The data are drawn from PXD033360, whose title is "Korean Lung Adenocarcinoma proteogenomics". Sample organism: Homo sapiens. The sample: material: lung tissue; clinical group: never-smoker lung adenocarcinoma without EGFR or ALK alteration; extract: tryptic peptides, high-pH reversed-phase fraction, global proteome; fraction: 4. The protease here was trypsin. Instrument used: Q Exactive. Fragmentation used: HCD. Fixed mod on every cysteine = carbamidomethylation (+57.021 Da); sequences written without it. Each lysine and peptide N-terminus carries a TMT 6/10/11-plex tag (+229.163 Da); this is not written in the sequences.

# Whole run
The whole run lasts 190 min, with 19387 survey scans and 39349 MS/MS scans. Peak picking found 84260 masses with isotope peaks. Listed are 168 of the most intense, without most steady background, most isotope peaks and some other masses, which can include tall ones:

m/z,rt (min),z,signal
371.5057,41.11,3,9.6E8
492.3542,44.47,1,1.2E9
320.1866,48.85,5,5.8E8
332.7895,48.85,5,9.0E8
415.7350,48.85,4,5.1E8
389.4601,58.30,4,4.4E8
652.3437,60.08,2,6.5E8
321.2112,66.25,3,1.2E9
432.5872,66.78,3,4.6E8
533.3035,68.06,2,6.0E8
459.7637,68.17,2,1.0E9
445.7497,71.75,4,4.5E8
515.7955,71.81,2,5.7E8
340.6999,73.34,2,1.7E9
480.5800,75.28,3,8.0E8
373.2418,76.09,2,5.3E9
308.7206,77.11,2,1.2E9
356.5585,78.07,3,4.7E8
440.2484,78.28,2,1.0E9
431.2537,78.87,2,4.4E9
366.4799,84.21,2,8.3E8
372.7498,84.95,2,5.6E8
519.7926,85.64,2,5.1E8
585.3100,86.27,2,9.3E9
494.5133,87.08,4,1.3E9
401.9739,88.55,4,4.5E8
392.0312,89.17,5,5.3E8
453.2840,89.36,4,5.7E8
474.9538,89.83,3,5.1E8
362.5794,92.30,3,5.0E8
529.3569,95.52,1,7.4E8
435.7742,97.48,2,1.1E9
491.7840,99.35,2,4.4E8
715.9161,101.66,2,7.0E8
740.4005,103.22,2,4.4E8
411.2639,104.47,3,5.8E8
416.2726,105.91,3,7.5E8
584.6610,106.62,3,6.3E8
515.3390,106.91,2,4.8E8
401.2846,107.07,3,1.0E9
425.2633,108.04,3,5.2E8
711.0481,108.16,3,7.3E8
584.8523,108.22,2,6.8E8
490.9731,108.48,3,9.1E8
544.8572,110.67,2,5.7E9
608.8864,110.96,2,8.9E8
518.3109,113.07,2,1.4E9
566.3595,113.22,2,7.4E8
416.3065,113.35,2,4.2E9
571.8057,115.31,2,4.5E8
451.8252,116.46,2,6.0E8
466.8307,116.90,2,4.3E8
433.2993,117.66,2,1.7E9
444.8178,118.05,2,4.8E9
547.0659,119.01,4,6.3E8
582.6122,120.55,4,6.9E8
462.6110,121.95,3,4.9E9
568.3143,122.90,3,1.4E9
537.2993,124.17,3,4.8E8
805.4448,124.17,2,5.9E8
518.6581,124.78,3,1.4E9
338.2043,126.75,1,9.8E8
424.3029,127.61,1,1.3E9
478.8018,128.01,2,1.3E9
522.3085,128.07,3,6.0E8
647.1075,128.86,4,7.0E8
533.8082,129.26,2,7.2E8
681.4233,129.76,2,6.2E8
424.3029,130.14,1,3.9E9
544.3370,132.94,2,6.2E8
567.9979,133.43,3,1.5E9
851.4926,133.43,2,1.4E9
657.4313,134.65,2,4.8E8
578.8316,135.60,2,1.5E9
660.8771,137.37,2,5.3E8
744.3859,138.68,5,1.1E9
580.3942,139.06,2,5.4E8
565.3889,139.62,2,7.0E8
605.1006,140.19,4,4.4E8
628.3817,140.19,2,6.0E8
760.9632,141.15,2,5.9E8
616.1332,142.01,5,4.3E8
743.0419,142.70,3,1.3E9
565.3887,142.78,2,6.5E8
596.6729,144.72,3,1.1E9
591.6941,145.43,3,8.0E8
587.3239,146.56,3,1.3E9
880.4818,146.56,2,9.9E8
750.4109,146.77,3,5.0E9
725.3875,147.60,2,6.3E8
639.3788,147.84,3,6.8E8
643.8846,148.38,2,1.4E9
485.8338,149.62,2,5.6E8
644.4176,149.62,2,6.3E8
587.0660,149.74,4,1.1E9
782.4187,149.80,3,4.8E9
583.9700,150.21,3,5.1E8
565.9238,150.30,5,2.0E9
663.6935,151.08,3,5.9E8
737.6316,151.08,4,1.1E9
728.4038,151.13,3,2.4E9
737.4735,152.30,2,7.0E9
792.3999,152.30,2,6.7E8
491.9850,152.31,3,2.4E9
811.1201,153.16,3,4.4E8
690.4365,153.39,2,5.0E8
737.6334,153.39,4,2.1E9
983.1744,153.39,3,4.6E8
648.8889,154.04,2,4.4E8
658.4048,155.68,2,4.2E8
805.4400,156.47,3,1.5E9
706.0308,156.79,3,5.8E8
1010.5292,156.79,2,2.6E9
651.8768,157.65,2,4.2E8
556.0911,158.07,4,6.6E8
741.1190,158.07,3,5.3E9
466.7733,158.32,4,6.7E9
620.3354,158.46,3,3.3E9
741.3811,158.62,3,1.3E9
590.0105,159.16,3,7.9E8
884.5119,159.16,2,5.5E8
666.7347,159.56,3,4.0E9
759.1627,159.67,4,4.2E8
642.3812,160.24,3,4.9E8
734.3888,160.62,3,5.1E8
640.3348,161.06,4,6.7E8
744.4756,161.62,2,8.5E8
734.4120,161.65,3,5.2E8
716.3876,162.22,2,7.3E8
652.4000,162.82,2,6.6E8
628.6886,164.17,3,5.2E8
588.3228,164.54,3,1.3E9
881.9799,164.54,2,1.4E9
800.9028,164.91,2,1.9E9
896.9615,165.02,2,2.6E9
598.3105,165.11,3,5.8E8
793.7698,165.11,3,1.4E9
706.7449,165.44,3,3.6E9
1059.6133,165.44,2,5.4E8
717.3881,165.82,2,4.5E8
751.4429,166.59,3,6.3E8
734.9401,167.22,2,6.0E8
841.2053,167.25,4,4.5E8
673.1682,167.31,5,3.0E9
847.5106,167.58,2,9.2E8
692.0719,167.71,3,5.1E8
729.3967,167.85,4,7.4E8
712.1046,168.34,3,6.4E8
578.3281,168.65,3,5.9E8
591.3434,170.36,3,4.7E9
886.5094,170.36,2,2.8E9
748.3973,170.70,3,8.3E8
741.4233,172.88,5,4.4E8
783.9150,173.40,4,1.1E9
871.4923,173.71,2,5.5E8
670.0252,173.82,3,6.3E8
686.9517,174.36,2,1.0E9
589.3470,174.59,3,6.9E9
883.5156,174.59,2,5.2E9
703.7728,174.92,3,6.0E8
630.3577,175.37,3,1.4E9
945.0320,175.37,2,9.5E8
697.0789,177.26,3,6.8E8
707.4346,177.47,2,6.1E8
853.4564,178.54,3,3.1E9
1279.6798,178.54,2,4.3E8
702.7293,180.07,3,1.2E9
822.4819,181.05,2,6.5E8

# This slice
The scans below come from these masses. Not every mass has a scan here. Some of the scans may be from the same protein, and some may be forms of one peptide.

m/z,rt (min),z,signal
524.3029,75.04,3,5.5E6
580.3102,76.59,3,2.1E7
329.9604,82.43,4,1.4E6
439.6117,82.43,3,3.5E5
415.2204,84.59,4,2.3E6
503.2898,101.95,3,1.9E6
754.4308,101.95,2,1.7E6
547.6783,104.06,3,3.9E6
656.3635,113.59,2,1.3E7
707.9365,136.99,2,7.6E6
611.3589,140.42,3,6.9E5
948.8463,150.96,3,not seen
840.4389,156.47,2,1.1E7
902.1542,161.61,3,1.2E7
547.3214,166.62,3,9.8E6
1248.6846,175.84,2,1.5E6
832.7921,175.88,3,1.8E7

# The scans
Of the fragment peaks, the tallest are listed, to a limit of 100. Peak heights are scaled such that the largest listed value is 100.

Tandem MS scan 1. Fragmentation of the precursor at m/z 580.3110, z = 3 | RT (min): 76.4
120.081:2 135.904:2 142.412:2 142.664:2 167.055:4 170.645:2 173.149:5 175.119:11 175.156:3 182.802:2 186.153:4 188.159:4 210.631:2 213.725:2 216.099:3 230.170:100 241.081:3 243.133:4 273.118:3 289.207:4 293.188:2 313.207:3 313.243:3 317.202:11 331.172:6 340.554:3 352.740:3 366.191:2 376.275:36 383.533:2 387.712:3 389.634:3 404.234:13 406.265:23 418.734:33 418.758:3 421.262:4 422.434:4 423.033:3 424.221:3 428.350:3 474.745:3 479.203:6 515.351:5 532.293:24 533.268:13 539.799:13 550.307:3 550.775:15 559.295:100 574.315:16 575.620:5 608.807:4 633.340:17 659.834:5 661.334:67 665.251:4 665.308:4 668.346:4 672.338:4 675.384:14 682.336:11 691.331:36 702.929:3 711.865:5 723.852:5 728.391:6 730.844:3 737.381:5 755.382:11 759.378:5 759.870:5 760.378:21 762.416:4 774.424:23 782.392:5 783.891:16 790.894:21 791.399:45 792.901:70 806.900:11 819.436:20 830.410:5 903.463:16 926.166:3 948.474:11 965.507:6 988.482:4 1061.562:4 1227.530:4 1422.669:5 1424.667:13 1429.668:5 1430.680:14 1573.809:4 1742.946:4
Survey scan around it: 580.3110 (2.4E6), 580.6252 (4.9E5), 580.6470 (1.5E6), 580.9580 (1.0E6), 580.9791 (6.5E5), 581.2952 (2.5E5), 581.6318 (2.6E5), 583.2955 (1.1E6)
Putative peptide: SSQELEGSCRK (confidence 99%)
Source protein: Integrin beta-2 (ITGB2, P05107)
What each peak is: {"whole tag": 230.170, "a1": 289.207, "b1": 317.202, "y1": 376.275, "b2": 404.234, "y5²⁺": 418.734, "y6-NH3²⁺": 474.745, "y2-NH3": 515.351, "b3": 532.293, "y7²⁺": 539.799, "a4": 633.340, "y9-NH3²⁺": 659.834, "b4": 661.334, "y9²⁺": 668.346, "y3-NH3": 675.384, "y10²⁺": 711.865, "y4-NH3": 762.416, "b5": 774.424, "y5-NH3": 819.436, "b6": 903.463, "y6-NH3": 948.474, "y6": 965.507, "y7-NH3": 1061.562}

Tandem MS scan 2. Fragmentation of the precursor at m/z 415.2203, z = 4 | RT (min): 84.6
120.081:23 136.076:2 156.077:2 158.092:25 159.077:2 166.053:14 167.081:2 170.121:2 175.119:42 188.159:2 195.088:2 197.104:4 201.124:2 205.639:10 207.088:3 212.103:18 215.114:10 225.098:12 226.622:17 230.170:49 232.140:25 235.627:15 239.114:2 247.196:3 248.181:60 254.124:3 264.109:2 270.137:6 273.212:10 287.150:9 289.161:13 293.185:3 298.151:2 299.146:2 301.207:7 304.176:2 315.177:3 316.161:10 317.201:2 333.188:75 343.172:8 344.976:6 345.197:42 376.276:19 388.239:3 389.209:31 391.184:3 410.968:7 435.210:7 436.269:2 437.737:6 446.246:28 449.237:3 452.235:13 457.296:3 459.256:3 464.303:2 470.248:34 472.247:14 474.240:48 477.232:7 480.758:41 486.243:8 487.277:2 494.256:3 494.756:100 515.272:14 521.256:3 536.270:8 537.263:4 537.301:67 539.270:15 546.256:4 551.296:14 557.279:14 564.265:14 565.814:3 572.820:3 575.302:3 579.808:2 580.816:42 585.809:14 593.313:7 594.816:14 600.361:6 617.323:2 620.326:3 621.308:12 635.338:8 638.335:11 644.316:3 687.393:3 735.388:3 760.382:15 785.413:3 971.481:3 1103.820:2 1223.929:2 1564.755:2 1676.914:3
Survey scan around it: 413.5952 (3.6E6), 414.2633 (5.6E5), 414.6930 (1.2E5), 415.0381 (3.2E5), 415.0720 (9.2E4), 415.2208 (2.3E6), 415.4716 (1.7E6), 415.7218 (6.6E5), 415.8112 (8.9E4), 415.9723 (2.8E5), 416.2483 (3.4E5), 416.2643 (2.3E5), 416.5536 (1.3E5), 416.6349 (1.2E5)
Putative peptide: DEFRPNLSHTGR (confidence 99%)
Source protein: RING-type E3 ubiquitin-protein ligase PPIL2 (PPIL2, Q13356)
What each peak is: {"imm F": 120.081, "y1-NH3": 158.092, "int TG": 159.077, "y1": 175.119, "int SH-CO": 197.104, "int LS": 201.124, "int SH-H2O": 207.088, "int PN": 212.103, "y2-NH3": 215.114, "int SH": 225.098, "y4-H2O²⁺": 226.622, "whole tag": 230.170, "y2": 232.140, "y4²⁺": 235.627, "int HT": 239.114, "y5-H2O²⁺": 270.137, "int FR": 304.176, "y3-H2O": 315.177, "y3-NH3": 316.161, "a1": 317.201, "y3": 333.188, "b1": 345.197, "b4²⁺": 389.209, "prec-NH3⁴⁺": 410.968, "b5²⁺": 437.737, "a2": 446.246, "y4-H2O": 452.235, "y4": 470.248, "b2": 474.240, "b6-NH3²⁺": 486.243, "b6²⁺": 494.756, "int FRPN": 515.272, "y5-H2O": 539.270, "b7²⁺": 551.296, "y5": 557.279, "b8-H2O²⁺": 585.809, "a3": 593.313, "b8²⁺": 594.816, "b3": 621.308, "b4-NH3": 760.382, "b6-NH3": 971.481}

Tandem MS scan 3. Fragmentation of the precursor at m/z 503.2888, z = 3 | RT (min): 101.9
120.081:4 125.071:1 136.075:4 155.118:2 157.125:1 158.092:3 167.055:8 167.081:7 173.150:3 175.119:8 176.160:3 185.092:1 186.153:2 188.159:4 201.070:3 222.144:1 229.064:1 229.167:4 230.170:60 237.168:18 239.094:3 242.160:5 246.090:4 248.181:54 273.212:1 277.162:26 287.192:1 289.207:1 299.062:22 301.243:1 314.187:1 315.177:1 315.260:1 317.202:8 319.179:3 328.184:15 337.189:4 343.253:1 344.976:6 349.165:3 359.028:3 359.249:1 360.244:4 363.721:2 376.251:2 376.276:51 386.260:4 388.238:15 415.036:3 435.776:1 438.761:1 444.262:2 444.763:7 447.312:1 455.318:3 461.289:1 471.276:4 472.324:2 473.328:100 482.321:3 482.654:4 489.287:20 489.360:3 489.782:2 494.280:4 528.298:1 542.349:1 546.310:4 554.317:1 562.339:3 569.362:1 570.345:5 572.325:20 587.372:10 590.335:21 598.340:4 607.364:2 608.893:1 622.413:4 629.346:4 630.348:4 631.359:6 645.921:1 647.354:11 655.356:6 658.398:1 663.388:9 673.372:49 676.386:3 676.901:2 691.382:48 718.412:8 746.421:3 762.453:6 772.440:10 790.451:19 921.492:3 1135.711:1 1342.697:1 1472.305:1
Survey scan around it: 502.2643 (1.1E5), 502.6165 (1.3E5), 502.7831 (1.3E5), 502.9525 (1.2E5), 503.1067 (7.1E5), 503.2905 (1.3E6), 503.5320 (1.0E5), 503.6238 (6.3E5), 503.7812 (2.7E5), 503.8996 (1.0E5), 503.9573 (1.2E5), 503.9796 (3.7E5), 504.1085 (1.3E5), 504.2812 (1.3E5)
Putative peptide: SATTTVMNPK (confidence 99%)
Source protein: Integrin beta-2 (ITGB2, P05107)
What each peak is: {"whole tag": 230.170, "y2²⁺": 237.168, "int MN": 246.090, "a1": 289.207, "b1": 317.202, "y1-NH3": 359.249, "a2": 360.244, "y1": 376.276, "b2": 388.238, "y2-H2O": 455.318, "a3": 461.289, "b3-H2O": 471.276, "y2": 473.328, "b3": 489.287, "a4": 562.339, "y3-H2O": 569.362, "y3-NH3": 570.345, "b4-H2O": 572.325, "y3": 587.372, "b4": 590.335, "a5": 663.388, "b5-H2O": 673.372, "b5": 691.382, "y4": 718.412, "a6": 762.453, "b6-H2O": 772.440, "b6": 790.451, "b7": 921.492}

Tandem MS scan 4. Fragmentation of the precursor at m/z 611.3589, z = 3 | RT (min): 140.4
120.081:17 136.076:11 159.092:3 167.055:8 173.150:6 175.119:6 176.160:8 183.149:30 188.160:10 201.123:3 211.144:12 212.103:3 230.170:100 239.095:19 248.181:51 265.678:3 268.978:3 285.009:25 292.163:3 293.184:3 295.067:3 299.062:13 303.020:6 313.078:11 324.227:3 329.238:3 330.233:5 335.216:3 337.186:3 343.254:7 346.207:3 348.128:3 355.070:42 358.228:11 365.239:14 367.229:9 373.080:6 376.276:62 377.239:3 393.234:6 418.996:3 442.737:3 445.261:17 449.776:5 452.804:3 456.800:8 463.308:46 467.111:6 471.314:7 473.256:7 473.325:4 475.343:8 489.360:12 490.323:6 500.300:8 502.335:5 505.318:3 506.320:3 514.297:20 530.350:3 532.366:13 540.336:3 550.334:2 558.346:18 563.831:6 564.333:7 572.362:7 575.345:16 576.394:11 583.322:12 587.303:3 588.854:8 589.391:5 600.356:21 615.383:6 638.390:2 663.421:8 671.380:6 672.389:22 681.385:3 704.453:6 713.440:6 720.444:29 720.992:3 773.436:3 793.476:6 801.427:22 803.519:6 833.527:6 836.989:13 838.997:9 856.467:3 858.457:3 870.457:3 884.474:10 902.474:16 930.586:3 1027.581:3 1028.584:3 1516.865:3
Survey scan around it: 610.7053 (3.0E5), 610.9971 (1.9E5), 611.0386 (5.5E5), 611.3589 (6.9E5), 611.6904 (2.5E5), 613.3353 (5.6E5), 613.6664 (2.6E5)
Putative peptide: QSINETPLGSLSK (confidence 90%)
Source protein: Polypeptide N-acetylgalactosaminyltransferase 5 (GALNT5, Q7Z7M9)
What each peak is: {"whole tag": 230.170, "a1": 330.233, "b1": 358.228, "y1": 376.276, "b2": 445.261, "y2": 463.308, "a3": 530.350, "b3-H2O": 540.336, "b3": 558.346, "y3": 576.394, "y4": 663.421, "b4": 672.389, "y5": 720.444, "a5": 773.436, "b5": 801.427, "y6": 833.527, "b6-H2O": 884.474, "b6": 902.474, "y7": 930.586}

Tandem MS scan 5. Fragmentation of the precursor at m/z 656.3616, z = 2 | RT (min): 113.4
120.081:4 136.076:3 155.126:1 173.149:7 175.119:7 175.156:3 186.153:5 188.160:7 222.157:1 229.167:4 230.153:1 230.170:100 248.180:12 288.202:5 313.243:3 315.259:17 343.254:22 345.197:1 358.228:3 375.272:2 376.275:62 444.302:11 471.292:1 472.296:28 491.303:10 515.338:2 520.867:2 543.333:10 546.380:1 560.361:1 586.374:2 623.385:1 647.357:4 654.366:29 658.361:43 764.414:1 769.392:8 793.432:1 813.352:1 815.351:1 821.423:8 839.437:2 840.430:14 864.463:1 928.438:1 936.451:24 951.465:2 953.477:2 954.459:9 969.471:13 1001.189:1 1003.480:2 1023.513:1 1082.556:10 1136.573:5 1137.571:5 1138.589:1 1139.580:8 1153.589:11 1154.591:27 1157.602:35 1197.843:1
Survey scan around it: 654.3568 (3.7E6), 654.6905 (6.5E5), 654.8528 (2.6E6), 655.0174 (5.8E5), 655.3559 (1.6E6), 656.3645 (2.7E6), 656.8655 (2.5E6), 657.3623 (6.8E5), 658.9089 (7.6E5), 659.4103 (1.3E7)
Putative peptide: LEADYDK (confidence 99%)
Source protein: Regulator of nonsense transcripts 1 (UPF1, Q92900)
What each peak is: {"imm Y": 136.076, "whole tag": 230.170, "a1": 315.259, "b1": 343.254, "y1": 376.275, "a2": 444.302, "b2": 472.296, "y2": 491.303, "a3": 515.338, "b3": 543.333, "prec-H2O²⁺": 647.357, "y3": 654.366, "b4": 658.361, "y4": 769.392, "a5": 793.432, "b5": 821.423, "y5": 840.430, "b6": 936.451, "y6-H2O": 951.465, "y6": 969.471}

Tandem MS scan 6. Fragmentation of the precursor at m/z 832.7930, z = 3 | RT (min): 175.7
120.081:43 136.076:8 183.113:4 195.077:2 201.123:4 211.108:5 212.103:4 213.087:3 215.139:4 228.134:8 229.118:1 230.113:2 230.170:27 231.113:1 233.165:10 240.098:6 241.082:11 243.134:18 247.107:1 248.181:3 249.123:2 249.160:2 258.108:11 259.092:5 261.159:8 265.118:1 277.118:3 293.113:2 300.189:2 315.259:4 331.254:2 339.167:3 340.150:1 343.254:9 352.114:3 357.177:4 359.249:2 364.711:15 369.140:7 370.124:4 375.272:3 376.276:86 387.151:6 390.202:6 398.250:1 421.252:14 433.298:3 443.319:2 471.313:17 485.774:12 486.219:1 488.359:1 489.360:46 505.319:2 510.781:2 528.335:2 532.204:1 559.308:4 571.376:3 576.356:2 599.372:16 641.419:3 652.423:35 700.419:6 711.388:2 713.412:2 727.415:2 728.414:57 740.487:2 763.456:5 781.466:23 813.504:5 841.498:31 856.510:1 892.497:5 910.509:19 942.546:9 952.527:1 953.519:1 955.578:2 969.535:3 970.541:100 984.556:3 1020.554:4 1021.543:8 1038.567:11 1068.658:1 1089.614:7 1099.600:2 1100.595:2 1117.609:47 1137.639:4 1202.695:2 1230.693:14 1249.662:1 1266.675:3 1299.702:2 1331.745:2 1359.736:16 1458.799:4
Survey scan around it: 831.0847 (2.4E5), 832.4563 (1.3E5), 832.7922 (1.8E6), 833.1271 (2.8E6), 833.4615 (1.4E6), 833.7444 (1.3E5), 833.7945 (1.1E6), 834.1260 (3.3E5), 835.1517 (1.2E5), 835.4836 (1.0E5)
Putative peptide: LQQELEFLEVQEEYIK (confidence 99%)
Source protein: 26S proteasome regulatory subunit 6B (PSMC4, P43686)
What each peak is: {"imm F": 120.081, "imm Y": 136.076, "int EV-CO": 201.123, "int EV-H2O": 211.108, "int EL-CO": 215.139, "int VQ": 228.134, "int EV": 229.118, "int QE-CO": 230.113, "whole tag": 230.170, "int FL-CO": 233.165, "int QE-H2O": 240.098, "int EE-H2O": 241.082, "int EL": 243.134, "int EF-CO": 249.123, "int QE": 258.108, "int EE": 259.092, "int FL": 261.159, "int EY-CO": 265.118, "int EF": 277.118, "int EY": 293.113, "a1": 315.259, "int EVQ-H2O": 339.167, "b1": 343.254, "int EVQ": 357.177, "y1-NH3": 359.249, "int QEE-H2O": 369.140, "y1": 376.276, "int QEE": 387.151, "int LEF": 390.202, "a2": 443.319, "b2": 471.313, "int EVQE": 486.219, "y2": 489.360, "y6-H2O²⁺": 510.781, "a3": 571.376, "b3": 599.372, "y3": 652.423, "a4": 700.419, "b4-NH3": 711.388, "b4": 728.414, "y4-H2O": 763.456, "y4": 781.466, "a5": 813.504, "b5": 841.498, "y5-H2O": 892.497, "y5": 910.509, "a6": 942.546, "b6-H2O": 952.527, "b6-NH3": 953.519, "b6": 970.541, "y6-H2O": 1020.554, "y6-NH3": 1021.543, "y6": 1038.567, "a7": 1089.614, "b7-H2O": 1099.600, "b7-H2O iso1": 1100.595, "b7": 1117.609, "y7": 1137.639, "a8": 1202.695, "b8": 1230.693, "y8-NH3": 1249.662, "y8": 1266.675, "a9": 1331.745, "b9": 1359.736, "b10": 1458.799}

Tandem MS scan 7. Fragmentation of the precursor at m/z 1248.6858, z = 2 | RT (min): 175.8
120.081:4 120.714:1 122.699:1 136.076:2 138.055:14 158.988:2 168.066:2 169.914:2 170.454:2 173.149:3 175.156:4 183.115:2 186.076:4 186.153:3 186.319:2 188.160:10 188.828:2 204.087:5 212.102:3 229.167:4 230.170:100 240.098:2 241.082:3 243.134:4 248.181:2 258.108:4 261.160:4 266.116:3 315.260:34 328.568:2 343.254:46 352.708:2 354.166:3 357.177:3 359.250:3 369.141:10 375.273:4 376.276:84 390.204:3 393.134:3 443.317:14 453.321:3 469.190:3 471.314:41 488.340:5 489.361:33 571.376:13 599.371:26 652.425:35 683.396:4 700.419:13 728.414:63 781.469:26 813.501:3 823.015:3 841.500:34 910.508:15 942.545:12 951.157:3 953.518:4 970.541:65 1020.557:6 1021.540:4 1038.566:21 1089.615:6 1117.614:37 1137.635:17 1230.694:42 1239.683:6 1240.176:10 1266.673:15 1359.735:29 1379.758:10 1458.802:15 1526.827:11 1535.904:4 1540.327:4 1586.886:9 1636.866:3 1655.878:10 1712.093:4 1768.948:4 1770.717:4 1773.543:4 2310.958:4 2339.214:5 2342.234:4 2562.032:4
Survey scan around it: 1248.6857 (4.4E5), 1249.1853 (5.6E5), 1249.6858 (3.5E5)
Same neutral mass as scan 6, in a different charge state and at about the same time. Recurring here: that scan's y1, y2, y3, y4, y5, y6, y7 and y8.
Putative peptide: LQQELEFLEVQEEYIK (confidence 99%)
Source protein: 26S proteasome regulatory subunit 6B (PSMC4, P43686)
What each peak is: {"imm F": 120.081, "imm Y": 136.076, "whole tag": 230.170, "int QE-H2O": 240.098, "int EL": 243.134, "int QE": 258.108, "int FL": 261.160, "a1": 315.260, "b1": 343.254, "int EVQ": 357.177, "y1-NH3": 359.250, "y1": 376.276, "int LEF": 390.204, "a2": 443.317, "b2": 471.314, "y2": 489.361, "a3": 571.376, "b3": 599.371, "y3": 652.425, "a4": 700.419, "b4": 728.414, "y4": 781.469, "a5": 813.501, "b5": 841.500, "y5": 910.508, "a6": 942.545, "b6-NH3": 953.518, "b6": 970.541, "y6-H2O": 1020.557, "y6-NH3": 1021.540, "y6": 1038.566, "a7": 1089.615, "b7": 1117.614, "y7": 1137.635, "b8": 1230.694, "prec-H2O²⁺": 1239.683, "prec-NH3²⁺": 1240.176, "y8": 1266.673, "b9": 1359.735, "y9": 1379.758, "b10": 1458.802, "y10": 1526.827, "y11": 1655.878, "y12": 1768.948}

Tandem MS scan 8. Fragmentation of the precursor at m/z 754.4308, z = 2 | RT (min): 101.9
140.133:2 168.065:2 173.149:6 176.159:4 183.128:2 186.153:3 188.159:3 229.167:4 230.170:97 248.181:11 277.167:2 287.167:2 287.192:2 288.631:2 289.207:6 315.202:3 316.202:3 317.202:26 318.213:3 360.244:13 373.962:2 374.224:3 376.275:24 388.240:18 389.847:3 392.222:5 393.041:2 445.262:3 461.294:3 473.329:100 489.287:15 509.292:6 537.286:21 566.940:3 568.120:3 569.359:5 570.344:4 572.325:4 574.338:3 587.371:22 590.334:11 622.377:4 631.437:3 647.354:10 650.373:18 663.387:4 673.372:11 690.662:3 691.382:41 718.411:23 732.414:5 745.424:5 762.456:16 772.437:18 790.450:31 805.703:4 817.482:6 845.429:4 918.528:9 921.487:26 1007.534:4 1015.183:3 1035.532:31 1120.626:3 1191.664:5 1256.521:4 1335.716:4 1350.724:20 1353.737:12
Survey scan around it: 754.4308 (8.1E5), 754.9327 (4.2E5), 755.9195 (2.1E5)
The same neutral mass as scan 3, in a different charge state and at about the same time. Recurring here: that scan's b4, b5, b6, b7, y1, y2, y3 and y4.
Putative peptide: SATTTVMNPK (confidence 99%)
Source protein: Integrin beta-2 (ITGB2, P05107)
What each peak is: {"whole tag": 230.170, "a1": 289.207, "b1": 317.202, "a2": 360.244, "y1": 376.275, "b2": 388.240, "a3": 461.294, "y2": 473.329, "b3": 489.287, "y3-H2O": 569.359, "y3-NH3": 570.344, "b4-H2O": 572.325, "y3": 587.371, "b4": 590.334, "a5": 663.387, "b5-H2O": 673.372, "b5": 691.382, "y4": 718.411, "prec-H2O²⁺": 745.424, "a6": 762.456, "b6-H2O": 772.437, "b6": 790.450, "y5": 817.482, "y6": 918.528, "b7": 921.487, "a8": 1007.534, "b8": 1035.532, "y8": 1120.626, "y9": 1191.664}

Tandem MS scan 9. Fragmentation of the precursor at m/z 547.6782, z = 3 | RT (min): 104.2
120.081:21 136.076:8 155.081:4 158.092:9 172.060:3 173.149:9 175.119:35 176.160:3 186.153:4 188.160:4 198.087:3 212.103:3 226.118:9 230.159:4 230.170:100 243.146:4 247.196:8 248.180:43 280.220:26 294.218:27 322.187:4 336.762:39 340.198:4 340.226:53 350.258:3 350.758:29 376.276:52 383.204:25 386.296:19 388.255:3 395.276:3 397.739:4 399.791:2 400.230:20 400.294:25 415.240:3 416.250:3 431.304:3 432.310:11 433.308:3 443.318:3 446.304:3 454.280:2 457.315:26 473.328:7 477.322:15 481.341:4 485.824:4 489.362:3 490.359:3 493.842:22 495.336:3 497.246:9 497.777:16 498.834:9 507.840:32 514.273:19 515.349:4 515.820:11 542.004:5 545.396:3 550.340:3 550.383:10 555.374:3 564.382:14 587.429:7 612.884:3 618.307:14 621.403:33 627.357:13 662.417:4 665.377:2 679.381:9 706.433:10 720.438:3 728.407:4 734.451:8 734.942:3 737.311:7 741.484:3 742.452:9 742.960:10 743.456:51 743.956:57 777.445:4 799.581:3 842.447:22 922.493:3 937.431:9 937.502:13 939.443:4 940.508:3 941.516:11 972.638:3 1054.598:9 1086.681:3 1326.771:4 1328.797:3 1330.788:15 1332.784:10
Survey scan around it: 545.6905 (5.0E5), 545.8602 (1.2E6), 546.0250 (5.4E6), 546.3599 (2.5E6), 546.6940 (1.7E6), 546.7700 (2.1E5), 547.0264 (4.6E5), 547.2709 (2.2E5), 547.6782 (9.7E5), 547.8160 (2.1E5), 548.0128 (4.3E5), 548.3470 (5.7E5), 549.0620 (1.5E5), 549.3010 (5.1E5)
Putative peptide: KLVNTINPGAR (confidence 99%)
Source protein: Regulator of nonsense transcripts 1 (UPF1, Q92900)
What each peak is: {"y1-NH3": 158.092, "y1": 175.119, "int PGA": 226.118, "whole tag": 230.170, "b1²⁺": 294.218, "b2²⁺": 350.758, "y4-NH3": 383.204, "y4": 400.230, "b3²⁺": 400.294, "b4²⁺": 457.315, "y5-NH3": 497.246, "b5-H2O²⁺": 498.834, "b5²⁺": 507.840, "y5": 514.273, "prec-NH3³⁺": 542.004, "b6-H2O²⁺": 555.374, "b6²⁺": 564.382, "b1": 587.429, "b7-NH3²⁺": 612.884, "b7²⁺": 621.403, "y6": 627.357, "y7": 728.407, "b3": 799.581, "y8": 842.447, "y9": 941.516, "y10": 1054.598}

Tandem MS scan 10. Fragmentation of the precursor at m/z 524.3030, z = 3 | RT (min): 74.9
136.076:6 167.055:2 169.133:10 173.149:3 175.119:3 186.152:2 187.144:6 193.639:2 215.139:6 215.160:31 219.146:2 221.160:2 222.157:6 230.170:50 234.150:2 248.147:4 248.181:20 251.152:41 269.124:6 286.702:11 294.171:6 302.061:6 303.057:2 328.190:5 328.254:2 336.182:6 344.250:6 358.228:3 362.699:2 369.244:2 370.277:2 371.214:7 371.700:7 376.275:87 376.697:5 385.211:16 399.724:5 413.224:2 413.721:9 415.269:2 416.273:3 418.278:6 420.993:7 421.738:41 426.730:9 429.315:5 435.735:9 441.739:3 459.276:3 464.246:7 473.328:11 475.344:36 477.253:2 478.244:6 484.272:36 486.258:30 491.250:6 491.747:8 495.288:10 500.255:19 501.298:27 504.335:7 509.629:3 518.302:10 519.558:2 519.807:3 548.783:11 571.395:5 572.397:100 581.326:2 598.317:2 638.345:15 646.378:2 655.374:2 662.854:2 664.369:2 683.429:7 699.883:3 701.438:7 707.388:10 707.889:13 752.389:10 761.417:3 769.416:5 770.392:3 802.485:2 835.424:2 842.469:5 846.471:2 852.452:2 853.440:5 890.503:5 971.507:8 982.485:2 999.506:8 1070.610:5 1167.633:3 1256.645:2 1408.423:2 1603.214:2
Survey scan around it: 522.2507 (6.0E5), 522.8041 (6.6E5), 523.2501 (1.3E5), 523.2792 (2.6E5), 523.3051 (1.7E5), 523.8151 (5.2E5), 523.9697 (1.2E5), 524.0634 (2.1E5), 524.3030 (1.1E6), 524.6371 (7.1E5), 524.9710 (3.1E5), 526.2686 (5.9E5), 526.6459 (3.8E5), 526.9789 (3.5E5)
Putative peptide: RDPGNTEPVK (confidence 99%)
Source protein: Pre-rRNA-processing protein TSR1 homolog (TSR1, Q2NL82)
What each peak is: {"b1²⁺": 193.639, "whole tag": 230.170, "b2²⁺": 251.152, "int PGN": 269.124, "y3²⁺": 286.702, "b4²⁺": 328.190, "y1": 376.275, "b5-NH3²⁺": 376.697, "b5²⁺": 385.211, "b6-H2O²⁺": 426.730, "b6²⁺": 435.735, "y2": 475.344, "b2-NH3": 484.272, "b7-H2O²⁺": 491.250, "b7-NH3²⁺": 491.747, "b7²⁺": 500.255, "b2": 501.298, "prec-H2O³⁺": 518.302, "b8²⁺": 548.783, "y3": 572.397, "b3-NH3": 581.326, "b9²⁺": 598.317, "b4-NH3": 638.345, "b4": 655.374, "y4-H2O": 683.429, "y4": 701.438, "b5-NH3": 752.389, "b5": 769.416, "y5": 802.485, "b6-H2O": 852.452, "b6-NH3": 853.440, "a7": 971.507, "b7-NH3": 982.485, "b7": 999.506, "y8": 1070.610}

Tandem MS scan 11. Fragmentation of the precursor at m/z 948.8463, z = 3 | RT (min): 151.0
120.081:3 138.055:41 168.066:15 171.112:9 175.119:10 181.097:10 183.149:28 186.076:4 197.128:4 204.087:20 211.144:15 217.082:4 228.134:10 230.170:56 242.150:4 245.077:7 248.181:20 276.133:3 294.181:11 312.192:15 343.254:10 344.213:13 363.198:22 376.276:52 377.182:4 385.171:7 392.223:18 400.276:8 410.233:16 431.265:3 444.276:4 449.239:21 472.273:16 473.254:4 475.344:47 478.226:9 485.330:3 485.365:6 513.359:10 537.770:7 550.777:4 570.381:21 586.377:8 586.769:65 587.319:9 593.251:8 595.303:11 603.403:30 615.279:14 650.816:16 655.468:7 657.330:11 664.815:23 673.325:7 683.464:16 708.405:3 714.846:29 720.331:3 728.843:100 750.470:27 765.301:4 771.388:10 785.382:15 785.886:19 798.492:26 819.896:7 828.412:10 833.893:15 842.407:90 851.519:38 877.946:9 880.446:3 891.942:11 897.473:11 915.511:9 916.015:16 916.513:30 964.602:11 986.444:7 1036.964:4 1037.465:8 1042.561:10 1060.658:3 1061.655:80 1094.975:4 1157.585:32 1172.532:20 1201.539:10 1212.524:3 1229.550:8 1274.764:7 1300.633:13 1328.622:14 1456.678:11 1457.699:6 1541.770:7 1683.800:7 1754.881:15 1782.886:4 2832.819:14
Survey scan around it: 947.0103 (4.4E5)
Putative peptide: NQPRGDCDGVQINVPITFQVK selected as M+1 (confidence 99%)
Source protein: Integrin beta-2 (ITGB2, P05107)
What each peak is: {"imm F": 120.081, "int PI-CO": 183.149, "int VP": 197.128, "int PI": 211.144, "int VQ": 228.134, "whole tag": 230.170, "int QI": 242.150, "int FQ": 276.133, "int PIT-H2O": 294.181, "int PIT": 312.192, "b1": 344.213, "y1": 376.276, "int TFQ": 377.182, "a2": 444.276, "b6²⁺": 449.239, "b2": 472.273, "y2": 475.344, "y3-NH3": 586.377, "b8²⁺": 586.769, "int PITFQ": 587.319, "y3": 603.403, "b9²⁺": 615.279, "b10²⁺": 664.815, "b4-NH3": 708.405, "b11-NH3²⁺": 720.331, "b11²⁺": 728.843, "y4": 750.470, "b12²⁺": 785.382, "b12²⁺ iso1": 785.886, "b13-NH3²⁺": 833.893, "b13²⁺": 842.407, "y5": 851.519, "b6-NH3": 880.446, "b14²⁺": 891.942, "b6": 897.473, "y6": 964.602, "y7": 1061.655, "b8": 1172.532, "b9-NH3": 1212.524, "b9": 1229.550, "y9": 1274.764, "a10": 1300.633, "b10": 1328.622, "b11": 1456.678, "b13": 1683.800, "a14": 1754.881, "b14": 1782.886}

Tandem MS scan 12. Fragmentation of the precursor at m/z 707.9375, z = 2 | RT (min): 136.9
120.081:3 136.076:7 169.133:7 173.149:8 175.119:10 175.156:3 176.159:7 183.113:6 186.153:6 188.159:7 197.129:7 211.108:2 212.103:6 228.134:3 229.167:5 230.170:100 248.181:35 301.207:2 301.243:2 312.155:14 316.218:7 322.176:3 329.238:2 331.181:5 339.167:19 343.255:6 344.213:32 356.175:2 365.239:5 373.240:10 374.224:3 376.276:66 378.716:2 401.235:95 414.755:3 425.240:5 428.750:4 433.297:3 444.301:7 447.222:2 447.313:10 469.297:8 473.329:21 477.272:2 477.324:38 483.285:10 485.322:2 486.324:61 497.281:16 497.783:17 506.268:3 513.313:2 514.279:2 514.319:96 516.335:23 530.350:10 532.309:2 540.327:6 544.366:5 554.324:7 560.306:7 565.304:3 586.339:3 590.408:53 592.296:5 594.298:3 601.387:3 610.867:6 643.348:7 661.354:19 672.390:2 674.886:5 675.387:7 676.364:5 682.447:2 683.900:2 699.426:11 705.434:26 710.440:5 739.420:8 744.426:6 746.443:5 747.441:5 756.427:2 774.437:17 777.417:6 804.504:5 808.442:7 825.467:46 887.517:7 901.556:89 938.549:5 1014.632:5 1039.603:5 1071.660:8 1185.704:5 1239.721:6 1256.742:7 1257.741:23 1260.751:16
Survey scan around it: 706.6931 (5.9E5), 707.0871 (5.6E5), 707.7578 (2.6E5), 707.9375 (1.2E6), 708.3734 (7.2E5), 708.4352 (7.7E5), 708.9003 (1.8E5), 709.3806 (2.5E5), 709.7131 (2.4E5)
Putative peptide: NGLPVDITK (confidence 99%)
Source protein: Coiled-coil and C2 domain-containing protein 1A (CC2D1A, Q6P1N0)
What each peak is: {"int PV-CO": 169.133, "int PV": 197.129, "whole tag": 230.170, "int PVD": 312.155, "a1": 316.218, "b1": 344.213, "a2": 373.240, "y1": 376.276, "b2": 401.235, "int LPVD": 425.240, "y2": 477.324, "a3": 486.324, "b3": 514.319, "y3": 590.408, "a5": 682.447, "prec-NH3²⁺": 699.426, "y4": 705.434, "b5": 710.440, "y5": 804.504, "b6-NH3": 808.442, "b6": 825.467, "y6": 901.556, "b7": 938.549, "y7": 1014.632, "b8": 1039.603, "y8": 1071.660}

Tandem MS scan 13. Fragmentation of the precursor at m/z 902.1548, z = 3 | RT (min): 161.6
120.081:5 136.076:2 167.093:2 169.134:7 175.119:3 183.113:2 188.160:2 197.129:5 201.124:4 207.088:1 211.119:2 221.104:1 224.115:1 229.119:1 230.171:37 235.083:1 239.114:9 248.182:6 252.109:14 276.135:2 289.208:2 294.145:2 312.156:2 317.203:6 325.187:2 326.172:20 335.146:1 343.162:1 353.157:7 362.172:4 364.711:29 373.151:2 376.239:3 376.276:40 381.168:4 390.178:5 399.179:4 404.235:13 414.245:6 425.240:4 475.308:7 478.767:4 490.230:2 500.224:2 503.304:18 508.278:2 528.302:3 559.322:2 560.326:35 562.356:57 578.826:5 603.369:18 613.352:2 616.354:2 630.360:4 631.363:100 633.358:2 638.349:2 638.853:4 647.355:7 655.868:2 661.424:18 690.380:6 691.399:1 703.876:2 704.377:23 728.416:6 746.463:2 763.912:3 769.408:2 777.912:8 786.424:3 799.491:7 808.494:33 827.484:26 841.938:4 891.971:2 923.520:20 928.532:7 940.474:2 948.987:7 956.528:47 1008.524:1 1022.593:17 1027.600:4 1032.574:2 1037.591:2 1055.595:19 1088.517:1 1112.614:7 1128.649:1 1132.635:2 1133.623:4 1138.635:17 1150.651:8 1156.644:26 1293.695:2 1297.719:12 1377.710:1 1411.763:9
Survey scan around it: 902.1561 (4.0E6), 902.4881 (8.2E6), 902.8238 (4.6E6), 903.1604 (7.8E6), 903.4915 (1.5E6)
Putative peptide: SSVGAPVEVTHNFQVDFVWK (confidence 99%)
Source protein: Regulator of nonsense transcripts 1 (UPF1, Q92900)
What each peak is: {"imm F": 120.081, "int PV-CO": 169.134, "int VT-H2O": 183.113, "int PV": 197.129, "int VT": 201.124, "int TH-CO": 211.119, "int TH-H2O": 221.104, "int HN-CO": 224.115, "int VE": 229.119, "whole tag": 230.171, "int TH": 239.114, "int HN": 252.109, "int FQ": 276.135, "a1": 289.208, "b1": 317.203, "int VGAP": 325.187, "int PVE": 326.172, "int THN-H2O": 335.146, "int QVD": 343.162, "int THN": 353.157, "int VDF": 362.172, "a2": 376.239, "y1": 376.276, "int NFQ": 390.178, "int HNF": 399.179, "b2": 404.235, "int PVEV": 425.240, "a3": 475.308, "int FQVD": 490.230, "int THNF": 500.224, "b3": 503.304, "b4": 560.326, "y2": 562.356, "a5": 603.369, "b5-H2O": 613.352, "b5": 631.363, "b11-H2O²⁺": 638.349, "b11²⁺": 647.355, "y3": 661.424, "b12²⁺": 704.377, "b6": 728.416, "b13²⁺": 777.912, "a7": 799.491, "y4": 808.494, "b7": 827.484, "b14²⁺": 841.938, "y5": 923.520, "a8": 928.532, "b16-NH3²⁺": 940.474, "b16²⁺": 948.987, "b8": 956.528, "y6": 1022.593, "a9": 1027.600, "b9-H2O": 1037.591, "b9": 1055.595, "a10": 1128.649, "y7-H2O": 1132.635, "y7-NH3": 1133.623, "b10-H2O": 1138.635, "y7": 1150.651, "b10": 1156.644, "b11": 1293.695, "y8": 1297.719, "y9": 1411.763}

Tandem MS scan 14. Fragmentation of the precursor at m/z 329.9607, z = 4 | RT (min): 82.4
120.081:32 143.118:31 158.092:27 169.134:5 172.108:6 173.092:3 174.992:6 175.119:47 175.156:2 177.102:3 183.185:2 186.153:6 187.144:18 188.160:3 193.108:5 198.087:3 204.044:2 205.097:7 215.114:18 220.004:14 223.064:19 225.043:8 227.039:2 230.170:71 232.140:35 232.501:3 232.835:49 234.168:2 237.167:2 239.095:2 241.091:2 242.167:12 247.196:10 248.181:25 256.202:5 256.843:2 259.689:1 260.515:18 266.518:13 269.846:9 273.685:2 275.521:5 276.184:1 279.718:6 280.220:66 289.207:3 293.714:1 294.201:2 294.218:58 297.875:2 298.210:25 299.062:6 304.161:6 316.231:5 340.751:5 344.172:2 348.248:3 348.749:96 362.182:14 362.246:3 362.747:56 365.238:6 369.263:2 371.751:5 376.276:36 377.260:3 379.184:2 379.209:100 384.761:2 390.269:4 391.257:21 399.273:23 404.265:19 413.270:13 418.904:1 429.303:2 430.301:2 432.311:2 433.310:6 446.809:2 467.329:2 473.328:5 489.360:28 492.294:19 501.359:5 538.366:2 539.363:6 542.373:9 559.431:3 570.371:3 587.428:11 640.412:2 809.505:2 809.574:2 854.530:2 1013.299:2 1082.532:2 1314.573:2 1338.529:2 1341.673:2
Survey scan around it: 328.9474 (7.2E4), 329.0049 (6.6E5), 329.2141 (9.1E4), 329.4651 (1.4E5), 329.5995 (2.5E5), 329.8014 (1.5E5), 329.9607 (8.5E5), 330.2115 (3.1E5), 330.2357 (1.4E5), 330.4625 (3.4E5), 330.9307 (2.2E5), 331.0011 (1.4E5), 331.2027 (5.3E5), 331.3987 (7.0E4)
Putative peptide: KHTIFGR (confidence 99%)
Source protein: RING-type E3 ubiquitin-protein ligase PPIL2 (PPIL2, Q13356) (or a close relative)
What each peak is: {"imm F": 120.081, "y1-NH3": 158.092, "y1": 175.119, "y2-NH3": 215.114, "whole tag": 230.170, "y2": 232.140, "b2³⁺": 242.167, "b1²⁺": 294.218, "y3-NH3": 362.182, "b2²⁺": 362.747, "y3": 379.209, "b3-H2O²⁺": 404.265, "b3²⁺": 413.270, "y4": 492.294, "a1": 559.431, "b1": 587.428}

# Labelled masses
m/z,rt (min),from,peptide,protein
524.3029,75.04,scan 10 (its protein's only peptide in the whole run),RDPGNTEPVK,TSR1 (rests on one peptide)
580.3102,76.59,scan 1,SSQELEGSCRK,ITGB2
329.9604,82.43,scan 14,KHTIFGR,PPIL2 (or a close relative)
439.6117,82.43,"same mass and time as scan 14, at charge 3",KHTIFGR,PPIL2 (or a close relative)
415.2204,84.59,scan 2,DEFRPNLSHTGR,PPIL2
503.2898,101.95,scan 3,SATTTVMNPK,ITGB2
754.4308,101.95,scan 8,SATTTVMNPK,ITGB2
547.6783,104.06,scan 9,KLVNTINPGAR,UPF1
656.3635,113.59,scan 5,LEADYDK,UPF1
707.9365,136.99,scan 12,NGLPVDITK,CC2D1A
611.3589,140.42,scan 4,QSINETPLGSLSK,GALNT5
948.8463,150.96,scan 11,NQPRGDCDGVQINVPITFQVK selected as M+1,ITGB2
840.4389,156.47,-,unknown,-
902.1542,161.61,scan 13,SSVGAPVEVTHNFQVDFVWK,UPF1
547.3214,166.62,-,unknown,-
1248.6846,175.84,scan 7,LQQELEFLEVQEEYIK,PSMC4
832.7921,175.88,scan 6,LQQELEFLEVQEEYIK,PSMC4

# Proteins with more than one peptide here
- Scans 1, 3, 8 and 11: 3 peptides of Integrin beta-2 (ITGB2, P05107). These scans cover residues 394-414, 489-499 and 756-765 of its 769 residues.
- Scans 2 and 14: 2 peptides of RING-type E3 ubiquitin-protein ligase PPIL2 (PPIL2, Q13356). These scans cover residues 352-363 and 393-399 of its 520 residues. 1 of the peptides could also come from a close relative.
- Scans 5, 9 and 13: 3 peptides of Regulator of nonsense transcripts 1 (UPF1, Q92900). These scans cover residues 312-318, 408-427 and 929-939 of its 1129 residues.